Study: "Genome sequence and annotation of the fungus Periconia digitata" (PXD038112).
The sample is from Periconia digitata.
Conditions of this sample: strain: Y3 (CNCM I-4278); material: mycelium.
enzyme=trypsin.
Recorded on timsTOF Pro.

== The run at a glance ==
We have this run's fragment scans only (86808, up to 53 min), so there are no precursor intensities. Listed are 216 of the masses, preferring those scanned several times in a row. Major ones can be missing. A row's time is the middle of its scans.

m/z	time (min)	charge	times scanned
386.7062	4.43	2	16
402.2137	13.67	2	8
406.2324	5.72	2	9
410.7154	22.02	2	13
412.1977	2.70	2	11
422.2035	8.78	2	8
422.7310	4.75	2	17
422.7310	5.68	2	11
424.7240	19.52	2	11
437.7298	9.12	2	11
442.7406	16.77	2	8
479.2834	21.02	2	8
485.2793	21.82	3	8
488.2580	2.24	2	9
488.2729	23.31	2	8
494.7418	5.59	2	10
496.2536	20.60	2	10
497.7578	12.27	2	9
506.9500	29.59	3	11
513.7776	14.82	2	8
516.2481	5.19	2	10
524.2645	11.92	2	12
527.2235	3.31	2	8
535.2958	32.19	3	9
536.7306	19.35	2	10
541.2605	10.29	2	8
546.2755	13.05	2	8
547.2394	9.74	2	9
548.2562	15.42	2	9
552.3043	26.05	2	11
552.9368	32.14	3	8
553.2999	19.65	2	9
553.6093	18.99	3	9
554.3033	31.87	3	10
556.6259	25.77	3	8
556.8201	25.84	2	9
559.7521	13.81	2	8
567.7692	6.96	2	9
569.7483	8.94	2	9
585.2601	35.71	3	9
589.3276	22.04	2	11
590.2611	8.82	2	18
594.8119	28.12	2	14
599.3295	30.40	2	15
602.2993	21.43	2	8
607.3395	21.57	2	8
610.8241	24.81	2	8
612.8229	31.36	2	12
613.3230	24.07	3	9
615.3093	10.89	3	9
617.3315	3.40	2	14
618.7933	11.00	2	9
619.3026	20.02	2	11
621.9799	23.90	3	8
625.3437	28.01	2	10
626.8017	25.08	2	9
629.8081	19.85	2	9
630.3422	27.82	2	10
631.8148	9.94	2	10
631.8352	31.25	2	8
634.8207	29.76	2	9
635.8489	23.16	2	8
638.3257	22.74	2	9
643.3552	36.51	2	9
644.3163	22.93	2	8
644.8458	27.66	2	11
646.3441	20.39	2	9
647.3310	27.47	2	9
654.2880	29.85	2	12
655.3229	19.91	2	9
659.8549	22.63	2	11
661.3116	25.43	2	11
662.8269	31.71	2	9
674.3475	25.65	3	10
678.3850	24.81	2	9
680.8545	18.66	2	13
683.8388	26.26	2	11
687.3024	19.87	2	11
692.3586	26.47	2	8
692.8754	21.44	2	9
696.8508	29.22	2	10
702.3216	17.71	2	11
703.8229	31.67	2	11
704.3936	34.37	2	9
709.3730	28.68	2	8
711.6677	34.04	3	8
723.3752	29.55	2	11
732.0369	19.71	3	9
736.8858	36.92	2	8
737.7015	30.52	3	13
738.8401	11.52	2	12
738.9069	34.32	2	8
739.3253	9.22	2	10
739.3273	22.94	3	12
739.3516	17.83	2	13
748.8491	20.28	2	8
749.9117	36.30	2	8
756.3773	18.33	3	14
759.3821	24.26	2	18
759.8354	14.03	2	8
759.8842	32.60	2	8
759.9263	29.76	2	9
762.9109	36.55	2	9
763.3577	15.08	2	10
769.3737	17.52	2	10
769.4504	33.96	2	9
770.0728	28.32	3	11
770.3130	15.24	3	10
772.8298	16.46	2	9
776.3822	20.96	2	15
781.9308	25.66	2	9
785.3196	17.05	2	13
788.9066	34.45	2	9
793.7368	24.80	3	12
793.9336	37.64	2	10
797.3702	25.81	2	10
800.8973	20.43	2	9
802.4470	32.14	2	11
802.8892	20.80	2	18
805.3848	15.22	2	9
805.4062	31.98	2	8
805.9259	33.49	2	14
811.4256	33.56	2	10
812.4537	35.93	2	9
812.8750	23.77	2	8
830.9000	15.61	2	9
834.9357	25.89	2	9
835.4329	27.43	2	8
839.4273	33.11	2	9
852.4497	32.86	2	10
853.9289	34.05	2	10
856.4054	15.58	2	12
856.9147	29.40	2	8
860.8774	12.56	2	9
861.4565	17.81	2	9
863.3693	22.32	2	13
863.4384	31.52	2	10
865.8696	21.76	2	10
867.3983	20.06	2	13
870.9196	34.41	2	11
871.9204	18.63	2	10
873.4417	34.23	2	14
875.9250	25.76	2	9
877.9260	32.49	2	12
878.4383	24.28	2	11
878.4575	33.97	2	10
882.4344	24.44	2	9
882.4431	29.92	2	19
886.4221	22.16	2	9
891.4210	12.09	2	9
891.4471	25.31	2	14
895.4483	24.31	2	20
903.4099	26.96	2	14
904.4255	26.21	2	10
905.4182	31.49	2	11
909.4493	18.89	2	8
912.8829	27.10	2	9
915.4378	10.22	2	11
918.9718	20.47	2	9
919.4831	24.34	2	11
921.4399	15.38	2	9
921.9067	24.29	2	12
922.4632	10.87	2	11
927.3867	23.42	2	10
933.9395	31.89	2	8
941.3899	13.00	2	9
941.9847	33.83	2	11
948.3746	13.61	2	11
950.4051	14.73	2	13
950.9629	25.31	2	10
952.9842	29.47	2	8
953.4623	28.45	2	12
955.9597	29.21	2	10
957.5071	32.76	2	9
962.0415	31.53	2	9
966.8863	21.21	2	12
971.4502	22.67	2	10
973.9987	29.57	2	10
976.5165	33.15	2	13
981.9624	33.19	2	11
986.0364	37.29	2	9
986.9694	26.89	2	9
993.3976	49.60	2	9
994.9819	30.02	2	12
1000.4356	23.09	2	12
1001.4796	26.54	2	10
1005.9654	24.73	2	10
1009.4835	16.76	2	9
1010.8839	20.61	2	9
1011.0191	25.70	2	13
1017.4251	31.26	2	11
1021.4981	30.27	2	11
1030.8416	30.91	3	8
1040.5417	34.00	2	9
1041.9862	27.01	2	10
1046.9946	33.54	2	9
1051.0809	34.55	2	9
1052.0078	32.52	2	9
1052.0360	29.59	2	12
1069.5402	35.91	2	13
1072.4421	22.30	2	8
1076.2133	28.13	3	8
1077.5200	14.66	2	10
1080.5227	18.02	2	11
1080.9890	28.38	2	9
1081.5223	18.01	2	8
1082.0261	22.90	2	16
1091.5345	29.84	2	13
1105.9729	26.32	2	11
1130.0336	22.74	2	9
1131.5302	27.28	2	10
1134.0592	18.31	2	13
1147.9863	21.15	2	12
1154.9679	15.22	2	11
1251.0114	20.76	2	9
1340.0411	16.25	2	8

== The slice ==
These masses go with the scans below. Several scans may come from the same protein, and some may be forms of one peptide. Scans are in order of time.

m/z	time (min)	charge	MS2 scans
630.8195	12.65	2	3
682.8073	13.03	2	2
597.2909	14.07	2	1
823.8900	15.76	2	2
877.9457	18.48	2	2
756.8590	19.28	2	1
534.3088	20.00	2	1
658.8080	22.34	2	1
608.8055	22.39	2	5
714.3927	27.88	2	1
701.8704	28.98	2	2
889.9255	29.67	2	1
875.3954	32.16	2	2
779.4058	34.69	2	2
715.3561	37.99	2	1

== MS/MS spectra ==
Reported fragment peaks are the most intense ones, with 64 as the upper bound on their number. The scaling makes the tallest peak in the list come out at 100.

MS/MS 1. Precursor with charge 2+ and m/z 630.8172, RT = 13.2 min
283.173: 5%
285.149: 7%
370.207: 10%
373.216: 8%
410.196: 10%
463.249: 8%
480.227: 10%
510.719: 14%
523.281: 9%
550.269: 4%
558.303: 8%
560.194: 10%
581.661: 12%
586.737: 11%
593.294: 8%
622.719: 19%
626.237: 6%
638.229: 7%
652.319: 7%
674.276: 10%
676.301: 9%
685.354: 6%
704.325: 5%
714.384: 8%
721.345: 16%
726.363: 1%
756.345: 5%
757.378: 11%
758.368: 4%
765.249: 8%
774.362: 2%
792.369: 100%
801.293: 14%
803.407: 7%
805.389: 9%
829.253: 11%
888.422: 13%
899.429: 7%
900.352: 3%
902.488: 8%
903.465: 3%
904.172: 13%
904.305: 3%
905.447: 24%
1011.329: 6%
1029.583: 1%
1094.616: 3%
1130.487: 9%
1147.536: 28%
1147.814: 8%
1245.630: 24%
Best hit: IGNALAEETQSK
Probability correct: 0.99
Labelled peaks: y7+ 792.369; y11+ 1147.536; y8+ 905.447; y6+ 721.345; y8-NH3+ 888.422; y9-NH3++ 480.227; int(NALA) 370.207; b6-NH3+ 523.281; y4+ 463.249; b3+ 285.149; b9+ 899.429; b7-NH3+ 652.319; y7-H2O+ 774.362

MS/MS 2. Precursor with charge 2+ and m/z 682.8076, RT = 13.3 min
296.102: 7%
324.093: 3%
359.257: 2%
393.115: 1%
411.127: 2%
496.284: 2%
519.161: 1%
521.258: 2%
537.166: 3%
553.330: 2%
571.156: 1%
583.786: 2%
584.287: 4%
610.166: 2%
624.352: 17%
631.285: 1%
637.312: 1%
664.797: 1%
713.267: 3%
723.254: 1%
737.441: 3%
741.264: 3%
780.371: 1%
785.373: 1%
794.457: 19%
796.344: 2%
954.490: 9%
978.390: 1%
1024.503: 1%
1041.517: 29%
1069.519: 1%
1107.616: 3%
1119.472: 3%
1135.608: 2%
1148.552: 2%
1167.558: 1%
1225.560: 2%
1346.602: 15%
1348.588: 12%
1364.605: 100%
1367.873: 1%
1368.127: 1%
Best hit: no peptide assigned

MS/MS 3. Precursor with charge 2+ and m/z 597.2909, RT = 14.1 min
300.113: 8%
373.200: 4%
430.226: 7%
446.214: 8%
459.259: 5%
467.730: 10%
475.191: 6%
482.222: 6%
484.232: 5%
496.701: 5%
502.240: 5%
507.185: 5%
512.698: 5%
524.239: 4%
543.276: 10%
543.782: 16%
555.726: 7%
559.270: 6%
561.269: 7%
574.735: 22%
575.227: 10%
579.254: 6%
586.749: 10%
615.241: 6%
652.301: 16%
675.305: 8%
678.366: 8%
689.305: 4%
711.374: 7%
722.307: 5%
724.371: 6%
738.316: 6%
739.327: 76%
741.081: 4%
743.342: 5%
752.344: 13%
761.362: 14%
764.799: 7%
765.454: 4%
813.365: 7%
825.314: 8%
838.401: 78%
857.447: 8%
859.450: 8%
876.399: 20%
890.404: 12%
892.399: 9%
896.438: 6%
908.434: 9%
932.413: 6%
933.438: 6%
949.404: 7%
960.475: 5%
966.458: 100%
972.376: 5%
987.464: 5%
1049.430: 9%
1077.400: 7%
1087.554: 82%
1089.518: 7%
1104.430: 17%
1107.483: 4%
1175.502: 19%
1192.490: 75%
Best hit: NIQVSQDAYR
Probability correct: 0.99
Labelled peaks: y8+ 966.458; y7+ 838.401; y6+ 739.327; y5+ 652.301; y6-NH3+ 722.307; y4+ 524.239

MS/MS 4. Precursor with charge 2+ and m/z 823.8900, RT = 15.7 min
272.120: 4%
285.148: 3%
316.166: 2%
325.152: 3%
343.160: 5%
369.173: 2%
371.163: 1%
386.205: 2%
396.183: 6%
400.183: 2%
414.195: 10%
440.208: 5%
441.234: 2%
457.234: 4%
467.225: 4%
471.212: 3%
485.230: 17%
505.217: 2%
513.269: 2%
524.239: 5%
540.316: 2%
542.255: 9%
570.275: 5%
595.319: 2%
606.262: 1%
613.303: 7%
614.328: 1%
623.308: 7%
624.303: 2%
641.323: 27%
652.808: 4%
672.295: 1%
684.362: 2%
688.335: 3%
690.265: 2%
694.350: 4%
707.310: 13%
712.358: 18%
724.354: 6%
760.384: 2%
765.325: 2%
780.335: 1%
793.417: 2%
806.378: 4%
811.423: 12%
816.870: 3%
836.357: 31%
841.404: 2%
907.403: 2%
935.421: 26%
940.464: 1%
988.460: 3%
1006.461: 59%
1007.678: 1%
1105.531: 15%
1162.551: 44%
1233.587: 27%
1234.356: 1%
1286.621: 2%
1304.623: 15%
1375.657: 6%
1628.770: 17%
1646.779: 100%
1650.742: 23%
Best hit: EAAAAAGVAVETTDENK
Probability correct: 0.99
Labelled peaks: precursor+ 1646.779; y9+ 1006.461; y11+ 1162.551; y7+ 836.357; b8+ 641.323; y12+ 1233.587; y8+ 935.421; b9+ 712.358; b6+ 485.230; y13+ 1304.623; y10+ 1105.531; y6+ 707.310; b10+ 811.423; b5+ 414.195; b7+ 542.255; b8-H2O+ 623.308; b5-H2O+ 396.183; y14+ 1375.657; b7-H2O+ 524.239; b4+ 343.160; a6+ 457.234; b6-H2O+ 467.225; b9-H2O+ 694.350; y13++ 652.808; b3+ 272.120; y14++ 688.335; y9-H2O+ 988.460; b4-H2O+ 325.152; b10-H2O+ 793.417; y4+ 505.217; y13-H2O+ 1286.621; a9+ 684.362; y5+ 606.262; b11+ 940.464

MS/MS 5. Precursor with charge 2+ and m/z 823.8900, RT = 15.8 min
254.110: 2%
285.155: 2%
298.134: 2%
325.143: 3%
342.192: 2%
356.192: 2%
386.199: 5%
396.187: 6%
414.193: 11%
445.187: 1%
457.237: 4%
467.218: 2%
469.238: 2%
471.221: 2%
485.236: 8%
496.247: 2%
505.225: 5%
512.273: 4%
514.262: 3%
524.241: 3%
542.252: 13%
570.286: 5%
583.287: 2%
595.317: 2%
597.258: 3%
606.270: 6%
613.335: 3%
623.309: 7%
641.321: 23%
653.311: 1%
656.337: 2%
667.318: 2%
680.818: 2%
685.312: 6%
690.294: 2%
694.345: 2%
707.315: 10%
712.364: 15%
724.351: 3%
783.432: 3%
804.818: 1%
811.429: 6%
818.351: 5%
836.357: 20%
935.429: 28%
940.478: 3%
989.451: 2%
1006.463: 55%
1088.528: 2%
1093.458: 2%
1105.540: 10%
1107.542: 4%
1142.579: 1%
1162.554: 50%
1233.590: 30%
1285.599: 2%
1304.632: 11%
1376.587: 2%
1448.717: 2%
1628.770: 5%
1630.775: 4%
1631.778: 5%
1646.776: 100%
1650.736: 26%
Same precursor as scan 4 and at about the same time. The peaks in common include that scan's y6+, y7+, y8+, y9+, y10+, y11+, y12+ and y13+.
Best hit: EAAAAAGVAVETTDENK
Probability correct: 0.99
Labelled peaks: precursor+ 1646.776; y9+ 1006.463; y11+ 1162.554; y12+ 1233.590; y8+ 935.429; b8+ 641.321; y7+ 836.357; b9+ 712.364; b7+ 542.252; b5+ 414.193; y13+ 1304.632; y6+ 707.315; y10+ 1105.540; b6+ 485.236; b8-H2O+ 623.309; y5+ 606.270; b5-H2O+ 396.187; b10+ 811.429; y4+ 505.225; a5+ 386.199; y7-H2O+ 818.351; a6+ 457.237; a10+ 783.432; b7-H2O+ 524.241; b11+ 940.478; a7+ 514.262; b3-H2O+ 254.110; y6-NH3+ 690.294; int(AAAA) 285.155; b6-H2O+ 467.218; b9-H2O+ 694.345; y9-NH3+ 989.451; y10-NH3+ 1088.528; b13+ 1142.579

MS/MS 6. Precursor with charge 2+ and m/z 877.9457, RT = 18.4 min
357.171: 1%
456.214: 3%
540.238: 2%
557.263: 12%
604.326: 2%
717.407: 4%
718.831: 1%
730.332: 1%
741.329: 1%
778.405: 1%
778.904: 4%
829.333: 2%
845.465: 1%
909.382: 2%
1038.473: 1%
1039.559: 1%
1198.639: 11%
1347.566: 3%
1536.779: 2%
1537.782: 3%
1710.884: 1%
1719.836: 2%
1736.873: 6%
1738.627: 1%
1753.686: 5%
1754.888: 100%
Best hit: AQQQTPQQQLSQIEK
Probability correct: 0.90
Labelled peaks: precursor+ 1754.888; b5+ 557.263; y10+ 1198.639; y6+ 717.407; y13-H2O+ 1537.782; b4+ 456.214; b5-NH3+ 540.238; y5+ 604.326; y13++ 778.405; y7+ 845.465

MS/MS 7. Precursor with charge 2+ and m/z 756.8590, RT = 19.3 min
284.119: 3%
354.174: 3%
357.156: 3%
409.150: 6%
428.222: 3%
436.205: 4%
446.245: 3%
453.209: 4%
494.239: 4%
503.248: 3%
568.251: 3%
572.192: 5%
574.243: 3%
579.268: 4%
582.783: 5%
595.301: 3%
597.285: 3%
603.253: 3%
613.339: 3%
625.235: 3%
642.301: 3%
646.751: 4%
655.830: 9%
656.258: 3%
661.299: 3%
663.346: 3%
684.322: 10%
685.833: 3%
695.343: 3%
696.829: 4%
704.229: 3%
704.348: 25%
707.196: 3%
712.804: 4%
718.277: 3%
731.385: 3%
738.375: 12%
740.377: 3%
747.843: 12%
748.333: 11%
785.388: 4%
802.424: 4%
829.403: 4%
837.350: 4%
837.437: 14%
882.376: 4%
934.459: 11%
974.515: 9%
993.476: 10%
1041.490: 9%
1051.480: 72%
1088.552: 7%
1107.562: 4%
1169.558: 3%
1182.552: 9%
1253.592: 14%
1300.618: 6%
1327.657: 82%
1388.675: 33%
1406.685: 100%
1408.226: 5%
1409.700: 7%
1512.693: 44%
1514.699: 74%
Best hit: GTATESEVSDVYVR
Probability correct: 0.45
Alternative assignments: other, probability 0.55
Labelled peaks: y7+ 837.437; y6+ 738.375; precursor-H2O++ 747.843; y10+ 1182.552; y10-H2O++ 582.783; y11++ 642.301

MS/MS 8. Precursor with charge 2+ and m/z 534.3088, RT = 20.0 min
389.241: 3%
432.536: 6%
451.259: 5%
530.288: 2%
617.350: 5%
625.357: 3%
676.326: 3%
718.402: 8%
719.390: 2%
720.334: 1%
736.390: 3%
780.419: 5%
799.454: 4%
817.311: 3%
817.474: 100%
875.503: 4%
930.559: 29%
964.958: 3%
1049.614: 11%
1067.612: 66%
Best hit: HIVTLDTLR
Probability correct: 0.99
Labelled peaks: y7+ 817.474; precursor+ 1067.612; y8+ 930.559; y6+ 718.402; b7+ 780.419; b4+ 451.259; y5+ 617.350; b8-H2O+ 875.503; y7-H2O+ 799.454; y3+ 389.241

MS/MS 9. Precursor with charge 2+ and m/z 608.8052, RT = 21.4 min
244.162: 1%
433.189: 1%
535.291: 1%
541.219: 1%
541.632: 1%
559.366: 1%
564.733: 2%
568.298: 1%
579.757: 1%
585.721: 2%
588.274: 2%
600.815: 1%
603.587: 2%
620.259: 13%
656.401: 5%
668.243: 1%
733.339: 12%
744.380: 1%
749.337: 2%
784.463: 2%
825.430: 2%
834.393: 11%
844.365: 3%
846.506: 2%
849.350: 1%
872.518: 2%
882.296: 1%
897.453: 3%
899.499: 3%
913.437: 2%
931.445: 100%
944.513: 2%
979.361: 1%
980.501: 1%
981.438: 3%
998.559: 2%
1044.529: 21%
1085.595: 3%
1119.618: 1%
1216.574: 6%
Best hit: TALPTLEGDSGR
Probability correct: 0.90
Labelled peaks: y9+ 931.445; y10+ 1044.529; y6+ 620.259; y7+ 733.339; y8+ 834.393; y9-H2O+ 913.437

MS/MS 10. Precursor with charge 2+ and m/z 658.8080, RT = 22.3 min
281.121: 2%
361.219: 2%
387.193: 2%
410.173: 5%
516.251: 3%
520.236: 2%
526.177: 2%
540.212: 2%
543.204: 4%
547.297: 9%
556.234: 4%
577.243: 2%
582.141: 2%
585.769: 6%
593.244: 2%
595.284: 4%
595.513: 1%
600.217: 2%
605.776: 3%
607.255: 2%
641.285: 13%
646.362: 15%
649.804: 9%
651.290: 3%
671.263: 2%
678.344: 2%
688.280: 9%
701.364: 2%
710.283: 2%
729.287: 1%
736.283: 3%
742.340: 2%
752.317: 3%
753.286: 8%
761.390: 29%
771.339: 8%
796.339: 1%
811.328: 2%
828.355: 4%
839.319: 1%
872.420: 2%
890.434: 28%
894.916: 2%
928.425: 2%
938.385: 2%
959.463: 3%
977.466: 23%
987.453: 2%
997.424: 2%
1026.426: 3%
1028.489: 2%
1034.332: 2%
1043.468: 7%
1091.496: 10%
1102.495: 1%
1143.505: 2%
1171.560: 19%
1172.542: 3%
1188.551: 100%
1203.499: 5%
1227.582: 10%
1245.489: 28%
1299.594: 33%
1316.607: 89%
Best hit: AGPNSEDVWSVR
Probability correct: 0.99
Labelled peaks: y10+ 1188.551; y6+ 761.390; y7+ 890.434; y8+ 977.466; y5+ 646.362; y11-H2O+ 1227.582; y9+ 1091.496; y4+ 547.297; precursor-H2O++ 649.804; int(PNSED) 543.204; b6+ 556.234; b10-NH3+ 1026.426; b8-H2O+ 752.317; y8-H2O+ 959.463; y3+ 361.219; b9-H2O+ 938.385; y7-H2O+ 872.420; b7+ 671.263

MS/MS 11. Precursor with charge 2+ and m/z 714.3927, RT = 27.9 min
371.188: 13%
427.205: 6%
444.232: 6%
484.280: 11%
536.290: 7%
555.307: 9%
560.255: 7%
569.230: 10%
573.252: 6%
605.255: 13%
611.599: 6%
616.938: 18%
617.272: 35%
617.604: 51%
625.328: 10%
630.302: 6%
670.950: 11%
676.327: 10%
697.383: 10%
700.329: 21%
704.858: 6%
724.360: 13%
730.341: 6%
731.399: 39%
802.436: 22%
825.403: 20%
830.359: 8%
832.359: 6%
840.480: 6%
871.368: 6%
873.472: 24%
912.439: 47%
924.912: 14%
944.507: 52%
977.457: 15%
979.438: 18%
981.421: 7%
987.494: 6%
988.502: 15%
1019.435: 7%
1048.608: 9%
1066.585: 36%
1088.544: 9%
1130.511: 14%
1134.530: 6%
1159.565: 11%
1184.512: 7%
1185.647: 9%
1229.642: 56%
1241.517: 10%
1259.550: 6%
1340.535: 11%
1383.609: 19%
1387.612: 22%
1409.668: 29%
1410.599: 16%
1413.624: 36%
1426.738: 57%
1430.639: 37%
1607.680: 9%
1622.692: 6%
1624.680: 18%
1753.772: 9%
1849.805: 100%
Best hit: EIAGIAAAPTLSSAR
Probability correct: 0.90
Labelled peaks: y10+ 944.507; y7+ 731.399; y9+ 873.472; y8+ 802.436; b4+ 371.188; b8+ 697.383; b6+ 555.307; y13+ 1185.647

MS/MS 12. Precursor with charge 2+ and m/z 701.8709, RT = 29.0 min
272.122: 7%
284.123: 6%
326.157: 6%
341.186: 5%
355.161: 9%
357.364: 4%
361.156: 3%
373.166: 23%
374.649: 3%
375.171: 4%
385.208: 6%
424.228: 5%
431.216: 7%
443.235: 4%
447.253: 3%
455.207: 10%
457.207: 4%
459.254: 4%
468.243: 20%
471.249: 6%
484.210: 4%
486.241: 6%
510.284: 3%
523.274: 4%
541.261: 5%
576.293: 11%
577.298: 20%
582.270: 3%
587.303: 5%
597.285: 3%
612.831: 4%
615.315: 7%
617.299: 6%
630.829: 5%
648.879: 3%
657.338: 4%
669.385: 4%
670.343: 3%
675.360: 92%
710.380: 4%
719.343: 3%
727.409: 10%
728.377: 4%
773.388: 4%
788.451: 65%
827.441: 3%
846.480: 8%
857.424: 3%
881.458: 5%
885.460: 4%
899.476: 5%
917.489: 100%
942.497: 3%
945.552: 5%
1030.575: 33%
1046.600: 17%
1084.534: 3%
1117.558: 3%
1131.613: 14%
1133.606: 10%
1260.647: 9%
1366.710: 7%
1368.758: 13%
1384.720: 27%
Best hit: AAETLELVEQATK
Probability correct: 0.99
Labelled peaks: y8+ 917.489; y6+ 675.360; y7+ 788.451; y9+ 1030.575; b4+ 373.166; b5-H2O+ 468.243; y10+ 1131.613; y5+ 576.293; y11+ 1260.647; b4-H2O+ 355.161; b3+ 272.122; y11++ 630.829; y8-H2O+ 899.476; b7-H2O+ 710.380; y12-H2O++ 657.338; b7+ 728.377; y8++ 459.254; b6-H2O+ 597.285; b8+ 827.441; b10+ 1084.534; y4+ 447.253

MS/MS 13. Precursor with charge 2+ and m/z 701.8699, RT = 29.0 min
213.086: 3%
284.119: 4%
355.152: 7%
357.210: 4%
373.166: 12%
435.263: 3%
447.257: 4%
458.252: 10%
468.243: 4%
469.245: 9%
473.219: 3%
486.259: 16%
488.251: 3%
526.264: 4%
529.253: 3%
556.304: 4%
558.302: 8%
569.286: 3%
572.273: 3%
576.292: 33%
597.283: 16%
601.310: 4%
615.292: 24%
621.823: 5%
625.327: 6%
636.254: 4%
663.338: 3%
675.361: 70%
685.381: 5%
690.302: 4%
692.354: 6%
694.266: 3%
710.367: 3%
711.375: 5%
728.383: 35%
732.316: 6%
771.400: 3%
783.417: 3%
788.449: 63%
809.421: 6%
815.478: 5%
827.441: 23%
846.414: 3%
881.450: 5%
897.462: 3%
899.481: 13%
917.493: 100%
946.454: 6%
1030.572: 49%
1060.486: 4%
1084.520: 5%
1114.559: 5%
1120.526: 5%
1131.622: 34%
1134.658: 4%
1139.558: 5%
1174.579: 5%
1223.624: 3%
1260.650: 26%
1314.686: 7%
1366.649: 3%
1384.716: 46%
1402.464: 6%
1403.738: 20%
The same precursor as scan 12 and at about the same time. Recurring here: scan 12's y4+, y5+, y6+, y7+, y8+, y9+, y10+ and y11+.
Best hit: AAETLELVEQATK
Probability correct: 0.99
Labelled peaks: y8+ 917.493; y6+ 675.361; y7+ 788.449; y9+ 1030.572; b7+ 728.383; y10+ 1131.622; y5+ 576.292; y11+ 1260.650; b6+ 615.292; b8+ 827.441; b5+ 486.259; b6-H2O+ 597.283; y8-H2O+ 899.481; b4+ 373.166; y12-NH3+ 1314.686; b8-H2O+ 809.421; y11-H2O++ 621.823; b5-H2O+ 468.243; y4+ 447.257; b7-H2O+ 710.367; int(ETLE) 473.219

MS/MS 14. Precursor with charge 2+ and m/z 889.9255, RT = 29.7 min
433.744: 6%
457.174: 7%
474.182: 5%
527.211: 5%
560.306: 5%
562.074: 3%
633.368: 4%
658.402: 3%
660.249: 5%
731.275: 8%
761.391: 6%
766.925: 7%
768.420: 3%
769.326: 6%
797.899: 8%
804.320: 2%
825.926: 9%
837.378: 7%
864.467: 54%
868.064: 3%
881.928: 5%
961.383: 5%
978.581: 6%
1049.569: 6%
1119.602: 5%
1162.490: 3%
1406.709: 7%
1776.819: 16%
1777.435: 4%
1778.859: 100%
Best hit: [Acetyl]-SGADTADAALPHNDLLR
Probability correct: 0.65
Alternative assignments: other, probability 0.35
Labelled peaks: precursor+ 1778.859; y7+ 864.467; b8+ 731.275; y14++ 761.391; y10++ 560.306; b5+ 474.182; b7+ 660.249; b6-H2O+ 527.211

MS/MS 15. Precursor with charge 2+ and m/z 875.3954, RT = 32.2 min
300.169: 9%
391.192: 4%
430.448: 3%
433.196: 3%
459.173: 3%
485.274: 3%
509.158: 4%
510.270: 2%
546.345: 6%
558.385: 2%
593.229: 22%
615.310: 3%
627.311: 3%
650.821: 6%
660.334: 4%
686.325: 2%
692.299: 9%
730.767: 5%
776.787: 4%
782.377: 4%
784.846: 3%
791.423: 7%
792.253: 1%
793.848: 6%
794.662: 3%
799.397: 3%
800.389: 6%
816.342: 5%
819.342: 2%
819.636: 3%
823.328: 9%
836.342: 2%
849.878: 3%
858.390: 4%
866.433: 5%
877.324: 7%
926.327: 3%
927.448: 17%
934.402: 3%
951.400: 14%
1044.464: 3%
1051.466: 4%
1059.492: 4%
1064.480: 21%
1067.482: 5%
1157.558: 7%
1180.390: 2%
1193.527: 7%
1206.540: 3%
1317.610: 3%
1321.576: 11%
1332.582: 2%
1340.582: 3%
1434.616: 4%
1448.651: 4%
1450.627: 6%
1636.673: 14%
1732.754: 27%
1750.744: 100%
Best hit: IWEQELQMVC[Carbamidomethyl]EER
Probability correct: 0.99
Labelled peaks: y4+ 593.229; y8+ 1064.480; b7+ 927.448; y7+ 951.400; y12+ 1636.673; y10+ 1321.576; b2+ 300.169; y5+ 692.299; y6+ 823.328; y9+ 1193.527; b9+ 1157.558; y11+ 1450.627; b6-NH3+ 782.377; b10+ 1317.610; b6+ 799.397; y3+ 433.196; b5+ 686.325

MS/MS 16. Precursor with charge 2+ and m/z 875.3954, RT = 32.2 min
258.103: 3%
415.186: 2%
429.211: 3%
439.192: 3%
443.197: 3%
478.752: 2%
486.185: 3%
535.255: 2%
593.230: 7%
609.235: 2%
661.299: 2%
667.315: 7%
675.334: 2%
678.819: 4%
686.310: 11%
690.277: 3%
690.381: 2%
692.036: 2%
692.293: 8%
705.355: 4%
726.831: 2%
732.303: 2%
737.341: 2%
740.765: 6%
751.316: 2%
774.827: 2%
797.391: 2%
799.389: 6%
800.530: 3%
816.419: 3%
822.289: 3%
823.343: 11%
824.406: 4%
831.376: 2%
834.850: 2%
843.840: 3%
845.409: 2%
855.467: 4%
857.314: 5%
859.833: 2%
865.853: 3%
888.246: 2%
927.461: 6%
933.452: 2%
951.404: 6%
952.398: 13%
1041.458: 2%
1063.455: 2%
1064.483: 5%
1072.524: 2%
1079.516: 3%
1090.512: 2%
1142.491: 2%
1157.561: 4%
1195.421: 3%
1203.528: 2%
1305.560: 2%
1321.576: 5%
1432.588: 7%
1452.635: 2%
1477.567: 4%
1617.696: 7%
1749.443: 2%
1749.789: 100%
The same precursor as scan 15 and at about the same time. Recurring here: that scan's b7+, b9+, y4+, y5+, y6+, y7+, y8+ and y10+.
Best hit: IWEQELQMVC[Carbamidomethyl]EER
Probability correct: 0.99
Labelled peaks: precursor+ 1749.789; y6+ 823.343; b5+ 686.310; y5+ 692.293; y4+ 593.230; b7+ 927.461; b6+ 799.389; y7+ 951.404; y8+ 1064.483; y10+ 1321.576; b9+ 1157.561; b3+ 429.211; y3-H2O+ 415.186; b8-NH3+ 1041.458; y10++ 661.299

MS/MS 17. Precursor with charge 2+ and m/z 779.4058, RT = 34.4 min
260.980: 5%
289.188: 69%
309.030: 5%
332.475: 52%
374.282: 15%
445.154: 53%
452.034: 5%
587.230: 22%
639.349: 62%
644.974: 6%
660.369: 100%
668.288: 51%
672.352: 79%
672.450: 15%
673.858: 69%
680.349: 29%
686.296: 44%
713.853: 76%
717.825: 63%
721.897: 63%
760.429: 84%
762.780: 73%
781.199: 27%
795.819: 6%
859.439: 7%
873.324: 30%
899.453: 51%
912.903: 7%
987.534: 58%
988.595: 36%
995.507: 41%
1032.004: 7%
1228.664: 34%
Best hit: VDDLQDLVEDLRK
Probability correct: 0.90
Labelled peaks: y5+ 660.369; y11++ 672.352; y8+ 987.534; b6-H2O+ 668.288; b6+ 686.296

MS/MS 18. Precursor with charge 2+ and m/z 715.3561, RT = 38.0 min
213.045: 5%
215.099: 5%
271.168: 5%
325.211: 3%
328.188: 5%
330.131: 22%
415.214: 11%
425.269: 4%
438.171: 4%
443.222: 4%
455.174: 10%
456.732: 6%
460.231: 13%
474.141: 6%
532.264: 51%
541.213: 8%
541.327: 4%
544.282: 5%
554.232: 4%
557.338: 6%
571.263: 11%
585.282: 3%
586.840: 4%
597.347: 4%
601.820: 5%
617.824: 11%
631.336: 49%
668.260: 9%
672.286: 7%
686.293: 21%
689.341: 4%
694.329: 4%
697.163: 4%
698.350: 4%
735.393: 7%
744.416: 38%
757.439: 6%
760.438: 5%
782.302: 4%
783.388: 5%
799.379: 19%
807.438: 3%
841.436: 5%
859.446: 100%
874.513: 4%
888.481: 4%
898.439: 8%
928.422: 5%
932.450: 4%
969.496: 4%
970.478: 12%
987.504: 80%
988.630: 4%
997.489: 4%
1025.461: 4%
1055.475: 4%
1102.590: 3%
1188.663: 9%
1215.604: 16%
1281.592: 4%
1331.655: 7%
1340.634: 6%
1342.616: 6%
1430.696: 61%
Compared with scan 17, this peptide measures about 128.10 Da lighter. Recurring here: that scan's b6+. Shifted by that mass: scan 17's y5+ to 532.264 (y4+ here), y8+ to 859.446 (y7+ here).
Best hit: VDDLQDLVEDLR
Probability correct: 0.99
Labelled peaks: y7+ 859.446; y8+ 987.504; y4+ 532.264; y5+ 631.336; y6+ 744.416; b3+ 330.131; b6+ 686.293; b7+ 799.379; y10+ 1215.604; y8-NH3+ 970.478; a4+ 415.214; b5+ 571.263; b8+ 898.439; y7-H2O+ 841.436; b2+ 215.099; y8-H2O+ 969.496; b5-NH3+ 554.232; b4+ 443.222

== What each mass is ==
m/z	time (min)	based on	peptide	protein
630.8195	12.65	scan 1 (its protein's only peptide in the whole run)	IGNALAEETQSK	beta-glucosidase (A0A9W4UWL6) (rests on one peptide)
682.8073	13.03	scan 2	unlabelled	-
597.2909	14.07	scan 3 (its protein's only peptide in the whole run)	NIQVSQDAYR	Mitochondrial ribosomal protein L27 (A0A9W4XS41) (rests on one peptide)
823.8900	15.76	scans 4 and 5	EAAAAAGVAVETTDENK	Actin interacting protein 3 C-terminal domain-containing protein (A0A9W4UM81)
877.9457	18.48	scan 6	AQQQTPQQQLSQIEK	Actin interacting protein 3 C-terminal domain-containing protein (A0A9W4UM81)
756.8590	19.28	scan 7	GTATESEVSDVYVR (only a guess)	Actin interacting protein 3 C-terminal domain-containing protein (A0A9W4UM81), if the peptide is right
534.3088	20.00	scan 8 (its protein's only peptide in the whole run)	HIVTLDTLR	Nuclear pore complex protein Nup160 (A0A9W4XPF5) (rests on one peptide)
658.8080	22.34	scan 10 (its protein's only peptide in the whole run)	AGPNSEDVWSVR	Early meiotic induction protein 1 (A0A9W4U609) (rests on one peptide)
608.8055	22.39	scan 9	TALPTLEGDSGR	Actin interacting protein 3 C-terminal domain-containing protein (A0A9W4UM81)
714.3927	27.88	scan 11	EIAGIAAAPTLSSAR	Actin interacting protein 3 C-terminal domain-containing protein (A0A9W4UM81)
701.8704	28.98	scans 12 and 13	AAETLELVEQATK	Actin interacting protein 3 C-terminal domain-containing protein (A0A9W4UM81)
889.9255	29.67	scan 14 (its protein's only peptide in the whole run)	[Acetyl]-SGADTADAALPHNDLLR (uncertain)	CBS domain-containing protein (A0A9W4UC60), if the peptide is right (rests on one peptide)
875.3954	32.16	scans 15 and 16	IWEQELQMVC[Carbamidomethyl]EER	Actin interacting protein 3 C-terminal domain-containing protein (A0A9W4UM81)
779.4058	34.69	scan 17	VDDLQDLVEDLRK	Actin interacting protein 3 C-terminal domain-containing protein (A0A9W4UM81)
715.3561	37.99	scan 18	VDDLQDLVEDLR	Actin interacting protein 3 C-terminal domain-containing protein (A0A9W4UM81)

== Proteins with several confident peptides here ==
- Scans 4, 5, 6, 9, 11, 12, 13, 15, 16, 17 and 18: 8 peptides of Actin interacting protein 3 C-terminal domain-containing protein (PDIGIT_LOCUS11402, A0A9W4UM81). These scans cover residues 58-72, 637-651, 723-734, 755-767, 812-824, 844-856 and 986-1002 of its 1029 residues. Scan 7 may belong here too.